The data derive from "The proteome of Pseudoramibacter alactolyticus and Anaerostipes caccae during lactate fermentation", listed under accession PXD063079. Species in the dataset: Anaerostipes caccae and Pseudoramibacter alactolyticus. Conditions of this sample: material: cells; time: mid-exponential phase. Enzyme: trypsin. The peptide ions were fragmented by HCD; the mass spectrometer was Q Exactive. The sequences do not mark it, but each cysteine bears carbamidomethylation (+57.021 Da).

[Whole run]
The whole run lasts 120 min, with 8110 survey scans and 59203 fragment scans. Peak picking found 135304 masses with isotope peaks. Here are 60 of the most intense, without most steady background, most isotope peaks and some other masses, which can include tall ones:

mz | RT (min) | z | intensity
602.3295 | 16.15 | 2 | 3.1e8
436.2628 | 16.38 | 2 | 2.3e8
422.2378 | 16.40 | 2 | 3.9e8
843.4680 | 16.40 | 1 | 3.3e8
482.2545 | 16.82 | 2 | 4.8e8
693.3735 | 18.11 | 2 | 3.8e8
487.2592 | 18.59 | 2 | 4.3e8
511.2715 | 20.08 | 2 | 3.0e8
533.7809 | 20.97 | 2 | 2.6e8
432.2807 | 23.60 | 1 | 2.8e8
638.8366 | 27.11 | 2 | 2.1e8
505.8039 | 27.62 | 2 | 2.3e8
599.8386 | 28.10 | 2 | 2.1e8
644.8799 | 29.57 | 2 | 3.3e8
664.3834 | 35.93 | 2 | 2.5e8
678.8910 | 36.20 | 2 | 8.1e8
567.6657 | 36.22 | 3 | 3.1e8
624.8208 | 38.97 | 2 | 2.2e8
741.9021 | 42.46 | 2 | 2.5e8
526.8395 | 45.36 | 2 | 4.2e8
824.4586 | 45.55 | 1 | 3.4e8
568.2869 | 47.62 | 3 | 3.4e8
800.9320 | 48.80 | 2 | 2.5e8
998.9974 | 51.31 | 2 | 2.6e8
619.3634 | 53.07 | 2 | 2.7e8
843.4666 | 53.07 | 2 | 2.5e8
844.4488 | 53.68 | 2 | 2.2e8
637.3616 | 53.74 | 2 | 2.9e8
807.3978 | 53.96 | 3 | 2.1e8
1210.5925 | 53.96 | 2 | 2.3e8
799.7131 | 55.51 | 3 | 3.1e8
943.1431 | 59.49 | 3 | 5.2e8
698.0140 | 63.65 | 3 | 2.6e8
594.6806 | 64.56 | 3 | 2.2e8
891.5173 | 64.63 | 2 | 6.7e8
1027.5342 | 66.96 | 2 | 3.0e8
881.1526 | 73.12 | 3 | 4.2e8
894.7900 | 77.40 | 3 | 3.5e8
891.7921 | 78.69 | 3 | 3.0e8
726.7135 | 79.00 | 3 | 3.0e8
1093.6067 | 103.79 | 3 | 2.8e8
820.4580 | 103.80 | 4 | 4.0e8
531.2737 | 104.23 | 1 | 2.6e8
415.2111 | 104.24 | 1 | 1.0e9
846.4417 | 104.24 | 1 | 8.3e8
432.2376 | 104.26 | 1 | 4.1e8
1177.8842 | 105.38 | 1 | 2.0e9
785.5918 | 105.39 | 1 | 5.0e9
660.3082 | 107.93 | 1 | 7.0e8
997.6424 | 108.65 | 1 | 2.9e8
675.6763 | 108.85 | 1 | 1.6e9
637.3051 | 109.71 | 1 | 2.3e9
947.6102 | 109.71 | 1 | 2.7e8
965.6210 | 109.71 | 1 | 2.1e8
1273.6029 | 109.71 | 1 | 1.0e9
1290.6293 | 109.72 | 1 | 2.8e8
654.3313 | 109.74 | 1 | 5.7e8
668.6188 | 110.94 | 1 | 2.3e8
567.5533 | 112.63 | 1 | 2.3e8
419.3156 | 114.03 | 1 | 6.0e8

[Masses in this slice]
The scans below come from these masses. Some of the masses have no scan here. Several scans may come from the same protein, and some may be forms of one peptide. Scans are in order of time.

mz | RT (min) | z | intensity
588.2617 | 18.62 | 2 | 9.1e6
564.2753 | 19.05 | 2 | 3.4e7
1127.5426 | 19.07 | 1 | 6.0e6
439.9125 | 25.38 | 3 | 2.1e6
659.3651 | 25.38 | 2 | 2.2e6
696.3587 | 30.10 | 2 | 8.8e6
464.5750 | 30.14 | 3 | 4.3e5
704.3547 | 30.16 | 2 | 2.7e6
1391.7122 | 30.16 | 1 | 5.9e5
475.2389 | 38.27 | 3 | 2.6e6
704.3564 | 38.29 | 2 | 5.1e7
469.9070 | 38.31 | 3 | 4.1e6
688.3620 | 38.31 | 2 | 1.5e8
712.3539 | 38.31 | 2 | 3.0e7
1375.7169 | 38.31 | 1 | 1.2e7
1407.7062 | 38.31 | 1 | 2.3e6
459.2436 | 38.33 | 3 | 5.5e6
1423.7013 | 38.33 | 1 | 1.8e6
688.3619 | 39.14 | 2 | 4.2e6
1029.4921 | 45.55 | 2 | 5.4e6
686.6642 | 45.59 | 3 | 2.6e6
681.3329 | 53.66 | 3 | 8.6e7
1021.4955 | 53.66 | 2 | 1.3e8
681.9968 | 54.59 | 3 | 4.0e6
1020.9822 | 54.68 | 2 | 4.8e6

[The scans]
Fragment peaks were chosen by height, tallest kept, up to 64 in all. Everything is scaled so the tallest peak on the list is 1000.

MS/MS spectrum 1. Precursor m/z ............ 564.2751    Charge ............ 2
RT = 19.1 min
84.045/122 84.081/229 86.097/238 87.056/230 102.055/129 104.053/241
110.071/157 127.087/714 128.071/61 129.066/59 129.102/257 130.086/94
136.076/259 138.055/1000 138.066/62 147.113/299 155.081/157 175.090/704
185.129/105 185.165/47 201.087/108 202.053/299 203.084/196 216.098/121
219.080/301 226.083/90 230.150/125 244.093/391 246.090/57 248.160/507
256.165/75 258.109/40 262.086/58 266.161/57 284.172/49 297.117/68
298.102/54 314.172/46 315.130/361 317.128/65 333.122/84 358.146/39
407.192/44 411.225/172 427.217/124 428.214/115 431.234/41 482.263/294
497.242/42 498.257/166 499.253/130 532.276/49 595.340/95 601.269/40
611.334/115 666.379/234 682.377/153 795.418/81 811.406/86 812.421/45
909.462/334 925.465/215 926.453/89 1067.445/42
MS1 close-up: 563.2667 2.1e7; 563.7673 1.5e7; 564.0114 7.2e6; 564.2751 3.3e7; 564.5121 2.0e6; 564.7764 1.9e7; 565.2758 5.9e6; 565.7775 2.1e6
Marked peaks: 147.113 is y1, 248.160 is y2, 411.225 is y3, 482.263 is y4, 595.340 is y5, 666.379 is y6, 795.418 is y7, 909.462 is y8, 219.080 is b2, 333.122 is b3, 129.102 is y1-H2O, 130.086 is y1-NH3, 230.150 is y2-H2O, 155.081 is b2-CH4SO, 532.276 is p-CH4SO^2, 256.165 is int. AIA, 297.117 is int. NEA-H2O, 314.172 is int. EAI, 315.130 is int. NEA, 428.214 is int. NEAI, 84.045 is imm. E-H2O, 84.081 is imm. K-NH3, 86.097 is imm. L/I, 87.056 is imm. N, 102.055 is imm. E, 104.053 is imm. M, 136.076 is imm. Y
Possible identities:
1) AM[Oxidation]NEAIAYTK	high

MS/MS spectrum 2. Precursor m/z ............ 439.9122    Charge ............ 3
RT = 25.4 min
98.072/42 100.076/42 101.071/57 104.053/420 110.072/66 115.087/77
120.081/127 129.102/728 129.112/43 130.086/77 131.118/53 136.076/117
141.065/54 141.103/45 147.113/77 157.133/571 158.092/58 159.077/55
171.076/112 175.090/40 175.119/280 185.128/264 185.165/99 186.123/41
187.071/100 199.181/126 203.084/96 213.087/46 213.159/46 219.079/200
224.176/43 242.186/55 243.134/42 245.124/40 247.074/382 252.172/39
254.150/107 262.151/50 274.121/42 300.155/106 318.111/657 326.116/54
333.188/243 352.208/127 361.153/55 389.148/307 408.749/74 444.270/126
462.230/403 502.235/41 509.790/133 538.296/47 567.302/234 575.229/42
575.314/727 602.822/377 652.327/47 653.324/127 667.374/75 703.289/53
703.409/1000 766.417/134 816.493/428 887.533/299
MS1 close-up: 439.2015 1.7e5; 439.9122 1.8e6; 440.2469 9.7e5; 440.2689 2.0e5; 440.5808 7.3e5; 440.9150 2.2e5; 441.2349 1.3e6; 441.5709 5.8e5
Marked peaks: 175.119 is y1, 262.151 is y2, 333.188 is y3, 462.230 is y4, 575.314 is y5, 703.409 is y6, 352.208 is y6^2, 816.493 is y7, 408.749 is y7^2, 887.533 is y8, 444.270 is y8^2, 509.790 is y9^2, 567.302 is y10^2, 602.822 is y11^2, 185.128 is b2, 300.155 is b3, 502.235 is b5, 158.092 is y1-NH3, 245.124 is y2-NH3, 157.133 is a2, 141.065 is int. AS-H2O, 159.077 is int. AS, 175.090 is int. MA-CO, 187.071 is int. AD, 203.084 is int. MA, 219.079 is int. DM-CO, 242.186 is int. IK, 243.134 is int. IE, 247.074 is int. DM, 318.111 is int. ADM, 389.148 is int. ADMA, 104.053 is imm. M, 129.112 is imm. R
Possible identities:
1) IADMAIKIEASR	high

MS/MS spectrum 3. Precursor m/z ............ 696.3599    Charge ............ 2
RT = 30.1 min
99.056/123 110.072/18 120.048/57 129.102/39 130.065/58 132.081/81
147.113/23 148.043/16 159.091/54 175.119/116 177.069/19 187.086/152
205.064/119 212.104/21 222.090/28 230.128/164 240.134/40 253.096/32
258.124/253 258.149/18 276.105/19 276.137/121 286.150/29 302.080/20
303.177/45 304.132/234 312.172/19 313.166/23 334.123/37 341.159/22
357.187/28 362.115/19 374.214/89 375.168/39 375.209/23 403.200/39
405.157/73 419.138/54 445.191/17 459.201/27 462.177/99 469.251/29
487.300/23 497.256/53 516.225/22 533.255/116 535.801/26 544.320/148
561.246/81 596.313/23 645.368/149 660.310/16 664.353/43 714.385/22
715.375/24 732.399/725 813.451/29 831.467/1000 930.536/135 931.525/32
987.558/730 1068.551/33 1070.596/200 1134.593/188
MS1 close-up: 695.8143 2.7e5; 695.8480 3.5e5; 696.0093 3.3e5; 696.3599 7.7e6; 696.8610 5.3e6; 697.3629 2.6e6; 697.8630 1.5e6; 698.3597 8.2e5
Marked peaks: 175.119 is y1, 303.177 is y2, 374.214 is y3, 487.300 is y4, 544.320 is y5, 645.368 is y6, 732.399 is y7, 831.467 is y8, 930.536 is y9, 987.558 is y10, 1134.593 is y11, 258.124 is b2, 405.157 is b3, 462.177 is b4, 561.246 is b5, 660.310 is b6, 286.150 is y2-NH3, 357.187 is y3-NH3, 714.385 is y7-H2O, 715.375 is y7-NH3, 813.451 is y8-H2O, 1070.596 is y11-CH4SO, 341.159 is b3-CH4SO, 230.128 is a2, 533.255 is a5, 177.069 is int. M[Oxidation]G-CO, 205.064 is int. M[Oxidation]G, 304.132 is int. M[Oxidation]GV, 334.123 is int. WM[Oxidation], 403.200 is int. M[Oxidation]GVV, 159.091 is imm. W
Possible identities:
1) AWM[Oxidation]GVVSTGLAQR	high

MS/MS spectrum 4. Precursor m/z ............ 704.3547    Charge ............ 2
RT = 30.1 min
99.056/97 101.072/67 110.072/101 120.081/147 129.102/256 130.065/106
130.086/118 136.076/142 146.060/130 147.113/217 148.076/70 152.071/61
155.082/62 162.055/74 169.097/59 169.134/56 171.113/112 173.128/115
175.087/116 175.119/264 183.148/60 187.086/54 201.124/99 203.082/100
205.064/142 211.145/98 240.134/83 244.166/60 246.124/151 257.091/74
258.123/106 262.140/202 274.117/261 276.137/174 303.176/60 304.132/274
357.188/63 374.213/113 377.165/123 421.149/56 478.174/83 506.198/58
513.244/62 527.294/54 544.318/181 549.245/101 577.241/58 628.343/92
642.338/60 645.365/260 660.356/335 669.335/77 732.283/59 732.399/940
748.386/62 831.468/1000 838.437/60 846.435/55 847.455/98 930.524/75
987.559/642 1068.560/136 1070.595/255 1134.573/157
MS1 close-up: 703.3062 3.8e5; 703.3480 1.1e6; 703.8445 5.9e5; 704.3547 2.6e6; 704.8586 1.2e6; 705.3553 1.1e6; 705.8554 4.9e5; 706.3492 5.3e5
Relative to scan 3, the neutral mass is about 15.99 Da heavier. Recurring here: that scan's y2, y3, y5, y6, y7, y8, y9 and y10. Shifted by that mass: scan 3's b2 to 274.117, b3 to 421.149, b4 to 478.174, b5 to 577.241.
Marked peaks: 175.119 is y1, 303.176 is y2, 374.213 is y3, 544.318 is y5, 645.365 is y6, 732.399 is y7, 831.468 is y8, 930.524 is y9, 987.559 is y10, 274.117 is b2, 421.149 is b3, 478.174 is b4, 577.241 is b5, 357.188 is y3-NH3, 527.294 is y5-NH3, 628.343 is y6-NH3, 1070.595 is y11-CH4SO, 513.244 is b5-CH4SO, 246.124 is a2, 549.245 is a5, 171.113 is int. GL, 205.064 is int. M[Oxidation]G, 304.132 is int. M[Oxidation]GV, 101.072 is imm. Q
Possible identities:
1) AW[Oxidation]M[Oxidation]GVVSTGLAQR	medium

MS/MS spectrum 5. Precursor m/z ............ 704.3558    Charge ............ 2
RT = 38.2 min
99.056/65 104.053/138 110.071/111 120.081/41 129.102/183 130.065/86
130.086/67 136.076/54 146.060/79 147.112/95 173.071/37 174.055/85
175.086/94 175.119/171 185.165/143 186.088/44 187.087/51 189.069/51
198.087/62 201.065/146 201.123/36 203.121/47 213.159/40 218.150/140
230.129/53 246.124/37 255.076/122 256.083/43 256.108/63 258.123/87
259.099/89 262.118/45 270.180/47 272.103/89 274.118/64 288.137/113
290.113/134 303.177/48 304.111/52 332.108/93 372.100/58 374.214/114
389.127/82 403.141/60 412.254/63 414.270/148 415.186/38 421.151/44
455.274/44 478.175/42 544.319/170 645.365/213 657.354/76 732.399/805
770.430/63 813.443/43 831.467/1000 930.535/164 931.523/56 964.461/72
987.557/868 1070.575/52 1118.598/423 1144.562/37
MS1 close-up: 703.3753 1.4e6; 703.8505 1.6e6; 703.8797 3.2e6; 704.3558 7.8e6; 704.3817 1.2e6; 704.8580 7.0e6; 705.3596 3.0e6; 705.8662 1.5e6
Relative to scan 3, this peptide measures about 15.99 Da heavier. Shared peaks include scan 3's y2, y3, y5, y6, y7, y8, y9 and y10. Shifted by that mass: scan 3's b3 to 421.151, b4 to 478.175.
Marked peaks: 175.119 is y1, 303.177 is y2, 374.214 is y3, 544.319 is y5, 645.365 is y6, 732.399 is y7, 831.467 is y8, 930.535 is y9, 987.557 is y10, 1118.598 is y11, 290.113 is b2, 421.151 is b3, 478.175 is b4, 272.103 is b2-H2O, 403.141 is b3-H2O, 262.118 is a2, 189.069 is int. MG, 288.137 is int. MGV, 104.053 is imm. M
Possible identities:
1) AW[Dioxidation]MGVVSTGLAQR	fairly high

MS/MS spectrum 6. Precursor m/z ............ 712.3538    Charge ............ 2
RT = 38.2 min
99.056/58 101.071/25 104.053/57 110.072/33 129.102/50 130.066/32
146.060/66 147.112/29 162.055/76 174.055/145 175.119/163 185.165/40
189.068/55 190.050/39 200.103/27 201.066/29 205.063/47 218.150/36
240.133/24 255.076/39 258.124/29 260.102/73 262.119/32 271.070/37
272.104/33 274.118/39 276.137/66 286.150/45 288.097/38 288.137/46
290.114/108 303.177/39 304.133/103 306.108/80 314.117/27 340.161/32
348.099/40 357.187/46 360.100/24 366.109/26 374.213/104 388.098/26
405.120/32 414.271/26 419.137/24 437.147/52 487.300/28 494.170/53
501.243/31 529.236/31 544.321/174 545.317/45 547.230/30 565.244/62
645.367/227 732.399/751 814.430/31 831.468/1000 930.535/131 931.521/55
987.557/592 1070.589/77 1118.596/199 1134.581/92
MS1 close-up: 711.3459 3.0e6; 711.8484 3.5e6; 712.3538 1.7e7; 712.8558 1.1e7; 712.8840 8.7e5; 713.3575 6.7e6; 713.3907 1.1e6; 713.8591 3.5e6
Relative to scan 5, this peptide measures about 16.00 Da heavier. Recurring here: that scan's y2, y3, y5, y6, y7, y8, y9 and y10. Moved by the same mass: scan 5's b3 to 437.147, b4 to 494.170.
Marked peaks: 175.119 is y1, 303.177 is y2, 374.213 is y3, 487.300 is y4, 544.321 is y5, 645.367 is y6, 732.399 is y7, 831.468 is y8, 930.535 is y9, 987.557 is y10, 290.114 is b2, 437.147 is b3, 494.170 is b4, 286.150 is y2-NH3, 357.187 is y3-NH3, 1070.589 is y11-CH4SO, 272.104 is b2-H2O, 419.137 is b3-H2O, 262.119 is a2, 200.103 is int. AQ, 205.063 is int. M[Oxidation]G, 304.133 is int. M[Oxidation]GV, 366.109 is int. W[Dioxidation]M[Oxidation], 101.071 is imm. Q, 104.053 is imm. M
Possible identities:
1) AW[Dioxidation]M[Oxidation]GVVSTGLAQR	fairly high

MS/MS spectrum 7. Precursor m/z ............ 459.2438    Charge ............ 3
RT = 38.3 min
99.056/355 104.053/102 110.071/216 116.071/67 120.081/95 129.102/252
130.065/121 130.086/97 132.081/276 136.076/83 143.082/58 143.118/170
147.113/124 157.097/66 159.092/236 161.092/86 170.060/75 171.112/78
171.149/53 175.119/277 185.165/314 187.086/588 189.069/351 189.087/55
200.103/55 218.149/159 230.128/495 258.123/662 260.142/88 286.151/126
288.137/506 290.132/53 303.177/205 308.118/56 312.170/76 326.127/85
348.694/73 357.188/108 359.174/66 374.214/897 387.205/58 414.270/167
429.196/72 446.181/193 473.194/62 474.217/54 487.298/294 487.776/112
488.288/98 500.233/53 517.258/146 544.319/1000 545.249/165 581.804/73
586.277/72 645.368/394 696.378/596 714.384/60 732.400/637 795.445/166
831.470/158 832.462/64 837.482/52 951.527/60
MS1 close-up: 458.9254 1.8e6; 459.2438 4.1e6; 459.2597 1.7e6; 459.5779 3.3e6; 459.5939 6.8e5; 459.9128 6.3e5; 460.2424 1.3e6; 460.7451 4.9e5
Relative to scan 3, the neutral mass is about 16.00 Da lighter. Shared peaks include that scan's y1, y2, y3, y4, y5, y6, y7 and y8. Moved by the same mass: that scan's b4 to 446.181, b5 to 545.249.
Marked peaks: 175.119 is y1, 303.177 is y2, 374.214 is y3, 487.298 is y4, 544.319 is y5, 645.368 is y6, 732.400 is y7, 831.470 is y8, 258.123 is b2, 446.181 is b4, 545.249 is b5, 286.151 is y2-NH3, 357.188 is y3-NH3, 714.384 is y7-H2O, 230.128 is a2, 517.258 is a5, 129.102 is int. GV-CO, 143.118 is int. GL-CO, 157.097 is int. GV, 161.092 is int. ST-CO, 171.112 is int. GL, 189.069 is int. MG, 189.087 is int. ST, 200.103 is int. AQ, 288.137 is int. MGV, 387.205 is int. MGVV, 474.217 is int. WMGV, 104.053 is imm. M, 159.092 is imm. W
Possible identities:
1) AWMGVVSTGLAQR	high

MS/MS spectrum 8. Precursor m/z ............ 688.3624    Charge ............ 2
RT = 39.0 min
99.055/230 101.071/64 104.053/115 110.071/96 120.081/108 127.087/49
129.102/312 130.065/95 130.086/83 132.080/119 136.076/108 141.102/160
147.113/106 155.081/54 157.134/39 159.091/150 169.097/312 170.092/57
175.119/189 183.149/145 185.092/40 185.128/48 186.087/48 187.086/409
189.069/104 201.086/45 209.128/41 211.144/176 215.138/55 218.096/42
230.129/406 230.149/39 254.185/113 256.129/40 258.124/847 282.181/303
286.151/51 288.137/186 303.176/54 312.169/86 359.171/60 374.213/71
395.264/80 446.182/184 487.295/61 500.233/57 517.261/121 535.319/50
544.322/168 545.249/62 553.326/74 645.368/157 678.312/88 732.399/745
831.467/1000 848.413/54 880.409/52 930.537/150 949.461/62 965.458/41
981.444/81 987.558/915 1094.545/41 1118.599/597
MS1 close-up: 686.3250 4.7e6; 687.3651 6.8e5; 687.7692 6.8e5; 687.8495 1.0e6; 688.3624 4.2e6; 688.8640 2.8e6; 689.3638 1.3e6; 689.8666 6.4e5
The same neutral mass as scan 7, in a different charge state. Shared peaks include that scan's y1, y2, y3, y4, y5, y6, y7 and y8.
Marked peaks: 175.119 is y1, 303.176 is y2, 374.213 is y3, 487.295 is y4, 544.322 is y5, 645.368 is y6, 732.399 is y7, 831.467 is y8, 930.537 is y9, 987.558 is y10, 1118.599 is y11, 258.124 is b2, 446.182 is b4, 545.249 is b5, 286.151 is y2-NH3, 230.129 is a2, 517.261 is a5, 157.134 is int. LA-CO, 185.128 is int. LA, 189.069 is int. MG, 288.137 is int. MGV, 101.071 is imm. Q, 104.053 is imm. M, 159.091 is imm. W
Possible identities:
1) AWMGVVSTGLAQR	high

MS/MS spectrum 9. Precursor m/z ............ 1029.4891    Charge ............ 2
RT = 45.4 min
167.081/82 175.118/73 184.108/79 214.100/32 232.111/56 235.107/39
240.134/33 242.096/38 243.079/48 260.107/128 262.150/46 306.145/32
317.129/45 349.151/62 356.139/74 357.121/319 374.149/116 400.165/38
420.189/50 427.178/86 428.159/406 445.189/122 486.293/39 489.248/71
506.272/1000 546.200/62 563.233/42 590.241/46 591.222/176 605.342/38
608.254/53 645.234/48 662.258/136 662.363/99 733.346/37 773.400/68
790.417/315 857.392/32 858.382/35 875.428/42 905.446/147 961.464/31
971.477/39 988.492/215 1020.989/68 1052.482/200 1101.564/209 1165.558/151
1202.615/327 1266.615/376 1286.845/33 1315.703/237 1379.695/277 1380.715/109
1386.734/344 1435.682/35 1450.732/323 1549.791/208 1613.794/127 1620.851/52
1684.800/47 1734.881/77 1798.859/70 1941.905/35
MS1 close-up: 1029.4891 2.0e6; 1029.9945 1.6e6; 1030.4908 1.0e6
Marked peaks: 175.118 is y1, 262.150 is y2, 506.272 is y4, 605.342 is y5, 662.363 is y6, 790.417 is y7, 905.446 is y8, 1052.482 is y9, 1165.558 is y10, 1266.615 is y11, 1379.695 is y12, 1450.732 is y13, 1613.794 is y14, 1798.859 is y16, 260.107 is b2, 374.149 is b3, 445.189 is b4, 608.254 is b5, 489.248 is y4-NH3, 773.400 is y7-NH3, 1101.564 is y10-CH4SO, 1202.615 is y11-CH4SO, 1315.703 is y12-CH4SO, 1386.734 is y13-CH4SO, 1549.791 is y14-CH4SO, 1734.881 is y16-CH4SO, 242.096 is b2-H2O, 243.079 is b2-NH3, 356.139 is b3-H2O, 357.121 is b3-NH3, 427.178 is b4-H2O, 428.159 is b4-NH3, 590.241 is b5-H2O, 591.222 is b5-NH3, 662.258 is b6-NH3, 988.492 is b9-H2O, 232.111 is a2, 1020.989 is p-NH3^2, 235.107 is int. AY, 306.145 is int. AYA, 317.129 is int. MNA, 349.151 is int. NAY, 420.189 is int. NAYA
Possible identities:
1) QMNAYALTLM[Oxidation]DQGVPFSR	high

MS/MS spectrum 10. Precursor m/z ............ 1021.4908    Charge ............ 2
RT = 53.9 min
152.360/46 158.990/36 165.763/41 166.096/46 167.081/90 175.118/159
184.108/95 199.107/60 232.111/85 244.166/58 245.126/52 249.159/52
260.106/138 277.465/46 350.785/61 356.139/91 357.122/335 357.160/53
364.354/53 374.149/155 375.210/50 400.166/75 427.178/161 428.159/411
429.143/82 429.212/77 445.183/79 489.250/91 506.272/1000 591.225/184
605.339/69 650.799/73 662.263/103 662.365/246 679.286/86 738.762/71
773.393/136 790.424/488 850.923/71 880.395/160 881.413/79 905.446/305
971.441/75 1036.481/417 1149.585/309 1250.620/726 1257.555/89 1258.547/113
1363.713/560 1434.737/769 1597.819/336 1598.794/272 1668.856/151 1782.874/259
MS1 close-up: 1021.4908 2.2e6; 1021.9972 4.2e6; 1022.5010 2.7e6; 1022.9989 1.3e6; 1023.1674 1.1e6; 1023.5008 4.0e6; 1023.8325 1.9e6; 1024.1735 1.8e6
Relative to scan 9, this peptide measures about 16.00 Da lighter. Shared peaks include scan 9's b3, b4, y1, y4, y5, y6, y7 and y8. Moved by the same mass: scan 9's y9 to 1036.481, y10 to 1149.585, y11 to 1250.620, y12 to 1363.713, y13 to 1434.737.
Marked peaks: 175.118 is y1, 506.272 is y4, 605.339 is y5, 662.365 is y6, 790.424 is y7, 905.446 is y8, 1036.481 is y9, 1149.585 is y10, 1250.620 is y11, 1363.713 is y12, 1434.737 is y13, 1597.819 is y14, 1668.856 is y15, 1782.874 is y16, 260.106 is b2, 374.149 is b3, 445.183 is b4, 679.286 is b6, 245.126 is y2-NH3, 489.250 is y4-NH3, 773.393 is y7-NH3, 356.139 is b3-H2O, 357.122 is b3-NH3, 427.178 is b4-H2O, 428.159 is b4-NH3, 591.225 is b5-NH3, 662.263 is b6-NH3, 232.111 is a2
Possible identities:
1) QMNAYALTLMDQGVPFSR	fairly high

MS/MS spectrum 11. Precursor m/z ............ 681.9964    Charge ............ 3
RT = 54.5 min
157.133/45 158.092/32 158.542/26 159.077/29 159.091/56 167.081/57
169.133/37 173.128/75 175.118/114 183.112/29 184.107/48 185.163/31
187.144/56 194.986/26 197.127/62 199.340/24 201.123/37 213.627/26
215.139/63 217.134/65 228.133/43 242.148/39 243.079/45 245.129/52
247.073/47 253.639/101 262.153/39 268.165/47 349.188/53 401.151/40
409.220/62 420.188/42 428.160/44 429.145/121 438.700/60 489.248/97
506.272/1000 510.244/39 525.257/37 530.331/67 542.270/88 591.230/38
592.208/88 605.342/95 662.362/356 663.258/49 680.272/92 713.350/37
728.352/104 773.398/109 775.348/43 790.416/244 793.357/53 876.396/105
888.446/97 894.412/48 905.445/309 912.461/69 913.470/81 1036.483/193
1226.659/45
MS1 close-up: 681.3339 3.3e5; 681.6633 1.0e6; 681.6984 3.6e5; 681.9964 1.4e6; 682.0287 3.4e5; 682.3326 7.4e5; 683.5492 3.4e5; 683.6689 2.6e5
Marked peaks: 175.118 is y1, 262.153 is y2, 409.220 is y3, 506.272 is y4, 253.639 is y4^2, 605.342 is y5, 662.362 is y6, 790.416 is y7, 905.445 is y8, 1036.483 is y9, 680.272 is b6, 793.357 is b7, 894.412 is b8, 158.092 is y1-NH3, 245.129 is y2-NH3, 489.248 is y4-NH3, 773.398 is y7-NH3, 510.244 is y9-NH3^2, 243.079 is b2-NH3, 428.160 is b4-H2O, 429.145 is b4-NH3, 591.230 is b5-H2O, 592.208 is b5-NH3, 775.348 is b7-H2O, 876.396 is b8-H2O, 169.133 is int. VP-CO, 187.144 is int. LT-CO, 197.127 is int. VP, 215.139 is int. LT, 247.073 is int. MN[Deamidated]
Possible identities:
1) QMN[Deamidated]AYALTLMDQGVPFSR as its M+1 isotope	fairly high

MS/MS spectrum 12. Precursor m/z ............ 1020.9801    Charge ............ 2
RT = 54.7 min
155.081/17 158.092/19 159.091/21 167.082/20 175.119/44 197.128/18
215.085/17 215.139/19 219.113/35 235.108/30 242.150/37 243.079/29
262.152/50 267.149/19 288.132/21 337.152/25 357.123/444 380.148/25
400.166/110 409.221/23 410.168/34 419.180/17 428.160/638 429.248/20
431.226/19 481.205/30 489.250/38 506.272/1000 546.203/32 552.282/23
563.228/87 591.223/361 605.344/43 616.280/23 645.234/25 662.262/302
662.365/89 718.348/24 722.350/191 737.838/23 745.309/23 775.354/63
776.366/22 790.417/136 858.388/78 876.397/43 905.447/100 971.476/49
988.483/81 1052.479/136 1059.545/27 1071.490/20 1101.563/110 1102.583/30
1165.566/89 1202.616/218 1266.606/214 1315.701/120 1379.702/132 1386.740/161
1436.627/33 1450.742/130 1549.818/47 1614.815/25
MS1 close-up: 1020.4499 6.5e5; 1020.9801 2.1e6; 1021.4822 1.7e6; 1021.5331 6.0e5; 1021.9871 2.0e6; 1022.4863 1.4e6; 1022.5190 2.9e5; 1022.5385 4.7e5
Against scan 9, the neutral mass is about 17.02 Da lighter. Recurring here: that scan's y6, y7, y8, y9, y10, y11, y12 and y13. Shifted by that mass: that scan's b3 to 357.123, b5 to 591.223.
Marked peaks: 175.119 is y1, 262.152 is y2, 409.221 is y3, 506.272 is y4, 605.344 is y5, 662.365 is y6, 790.417 is y7, 905.447 is y8, 1052.479 is y9, 1165.566 is y10, 1266.606 is y11, 1379.702 is y12, 1450.742 is y13, 243.079 is b2, 357.123 is b3, 428.160 is b4, 591.223 is b5, 662.262 is b6, 775.354 is b7, 876.397 is b8, 1436.627 is b13, 158.092 is y1-NH3, 489.250 is y4-NH3, 988.483 is y9-CH4SO, 1101.563 is y10-CH4SO, 1202.616 is y11-CH4SO, 1315.701 is y12-CH4SO, 1386.740 is y13-CH4SO, 645.234 is b6-NH3, 858.388 is b8-H2O, 971.476 is b9-H2O, 215.085 is a2, 400.166 is a4, 563.228 is a5, 197.128 is int. VP, 215.139 is int. LT, 235.108 is int. AY, 431.226 is int. VPFS
Possible identities:
1) [Gln->pyro-Glu]-QMNAYALTLM[Oxidation]DQGVPFSR	high

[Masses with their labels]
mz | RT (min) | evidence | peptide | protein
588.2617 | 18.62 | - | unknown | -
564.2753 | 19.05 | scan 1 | AM[Oxidation]NEAIAYTK | Acyl-CoA dehydrogenase, C-terminal domain protein (E6MHP3)
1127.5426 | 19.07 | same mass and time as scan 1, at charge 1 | AM[Oxidation]NEAIAYTK | Acyl-CoA dehydrogenase, C-terminal domain protein (E6MHP3)
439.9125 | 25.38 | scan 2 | IADMAIKIEASR | Acyl-CoA dehydrogenase, C-terminal domain protein (E6MHP3)
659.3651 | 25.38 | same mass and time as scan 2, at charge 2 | IADMAIKIEASR | Acyl-CoA dehydrogenase, C-terminal domain protein (E6MHP3)
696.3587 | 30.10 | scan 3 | AWM[Oxidation]GVVSTGLAQR | Acyl-CoA dehydrogenase, C-terminal domain protein (E6MHP3)
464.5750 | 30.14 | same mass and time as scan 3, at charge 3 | AWM[Oxidation]GVVSTGLAQR | Acyl-CoA dehydrogenase, C-terminal domain protein (E6MHP3)
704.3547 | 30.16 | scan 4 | AW[Oxidation]M[Oxidation]GVVSTGLAQR (uncertain) | Acyl-CoA dehydrogenase, C-terminal domain protein (E6MHP3), if the peptide is right
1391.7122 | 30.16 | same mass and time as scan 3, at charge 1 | AWM[Oxidation]GVVSTGLAQR | Acyl-CoA dehydrogenase, C-terminal domain protein (E6MHP3)
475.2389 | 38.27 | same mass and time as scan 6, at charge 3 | AW[Dioxidation]M[Oxidation]GVVSTGLAQR | Acyl-CoA dehydrogenase, C-terminal domain protein (E6MHP3)
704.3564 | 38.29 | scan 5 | AW[Dioxidation]MGVVSTGLAQR | Acyl-CoA dehydrogenase, C-terminal domain protein (E6MHP3)
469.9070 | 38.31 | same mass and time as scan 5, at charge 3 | AW[Dioxidation]MGVVSTGLAQR | Acyl-CoA dehydrogenase, C-terminal domain protein (E6MHP3)
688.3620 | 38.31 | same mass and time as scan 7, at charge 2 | AWMGVVSTGLAQR | Acyl-CoA dehydrogenase, C-terminal domain protein (E6MHP3)
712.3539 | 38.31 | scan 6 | AW[Dioxidation]M[Oxidation]GVVSTGLAQR | Acyl-CoA dehydrogenase, C-terminal domain protein (E6MHP3)
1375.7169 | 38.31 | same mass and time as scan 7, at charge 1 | AWMGVVSTGLAQR | Acyl-CoA dehydrogenase, C-terminal domain protein (E6MHP3)
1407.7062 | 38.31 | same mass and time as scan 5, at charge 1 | AW[Dioxidation]MGVVSTGLAQR | Acyl-CoA dehydrogenase, C-terminal domain protein (E6MHP3)
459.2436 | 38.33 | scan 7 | AWMGVVSTGLAQR | Acyl-CoA dehydrogenase, C-terminal domain protein (E6MHP3)
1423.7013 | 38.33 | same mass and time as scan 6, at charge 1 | AW[Dioxidation]M[Oxidation]GVVSTGLAQR | Acyl-CoA dehydrogenase, C-terminal domain protein (E6MHP3)
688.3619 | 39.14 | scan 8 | AWMGVVSTGLAQR | Acyl-CoA dehydrogenase, C-terminal domain protein (E6MHP3)
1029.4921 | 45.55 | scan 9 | QMNAYALTLM[Oxidation]DQGVPFSR | Acyl-CoA dehydrogenase, C-terminal domain protein (E6MHP3)
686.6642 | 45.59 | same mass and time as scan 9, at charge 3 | QMNAYALTLM[Oxidation]DQGVPFSR | Acyl-CoA dehydrogenase, C-terminal domain protein (E6MHP3)
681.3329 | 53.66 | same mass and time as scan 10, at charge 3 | QMNAYALTLMDQGVPFSR | Acyl-CoA dehydrogenase, C-terminal domain protein (E6MHP3)
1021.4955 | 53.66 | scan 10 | QMNAYALTLMDQGVPFSR | Acyl-CoA dehydrogenase, C-terminal domain protein (E6MHP3)
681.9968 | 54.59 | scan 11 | QMN[Deamidated]AYALTLMDQGVPFSR as its M+1 isotope | Acyl-CoA dehydrogenase, C-terminal domain protein (E6MHP3)
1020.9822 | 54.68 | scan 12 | [Gln->pyro-Glu]-QMNAYALTLM[Oxidation]DQGVPFSR | Acyl-CoA dehydrogenase, C-terminal domain protein (E6MHP3)

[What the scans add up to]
- Scans 1, 2, 3, 5, 6, 7, 8, 9, 10, 11 and 12: 4 peptides of Acyl-CoA dehydrogenase, C-terminal domain protein (HMP0721_1528, E6MHP3). These scans cover residues 243-265 and 284-313 of its 380 residues. Scan 4 may belong here too.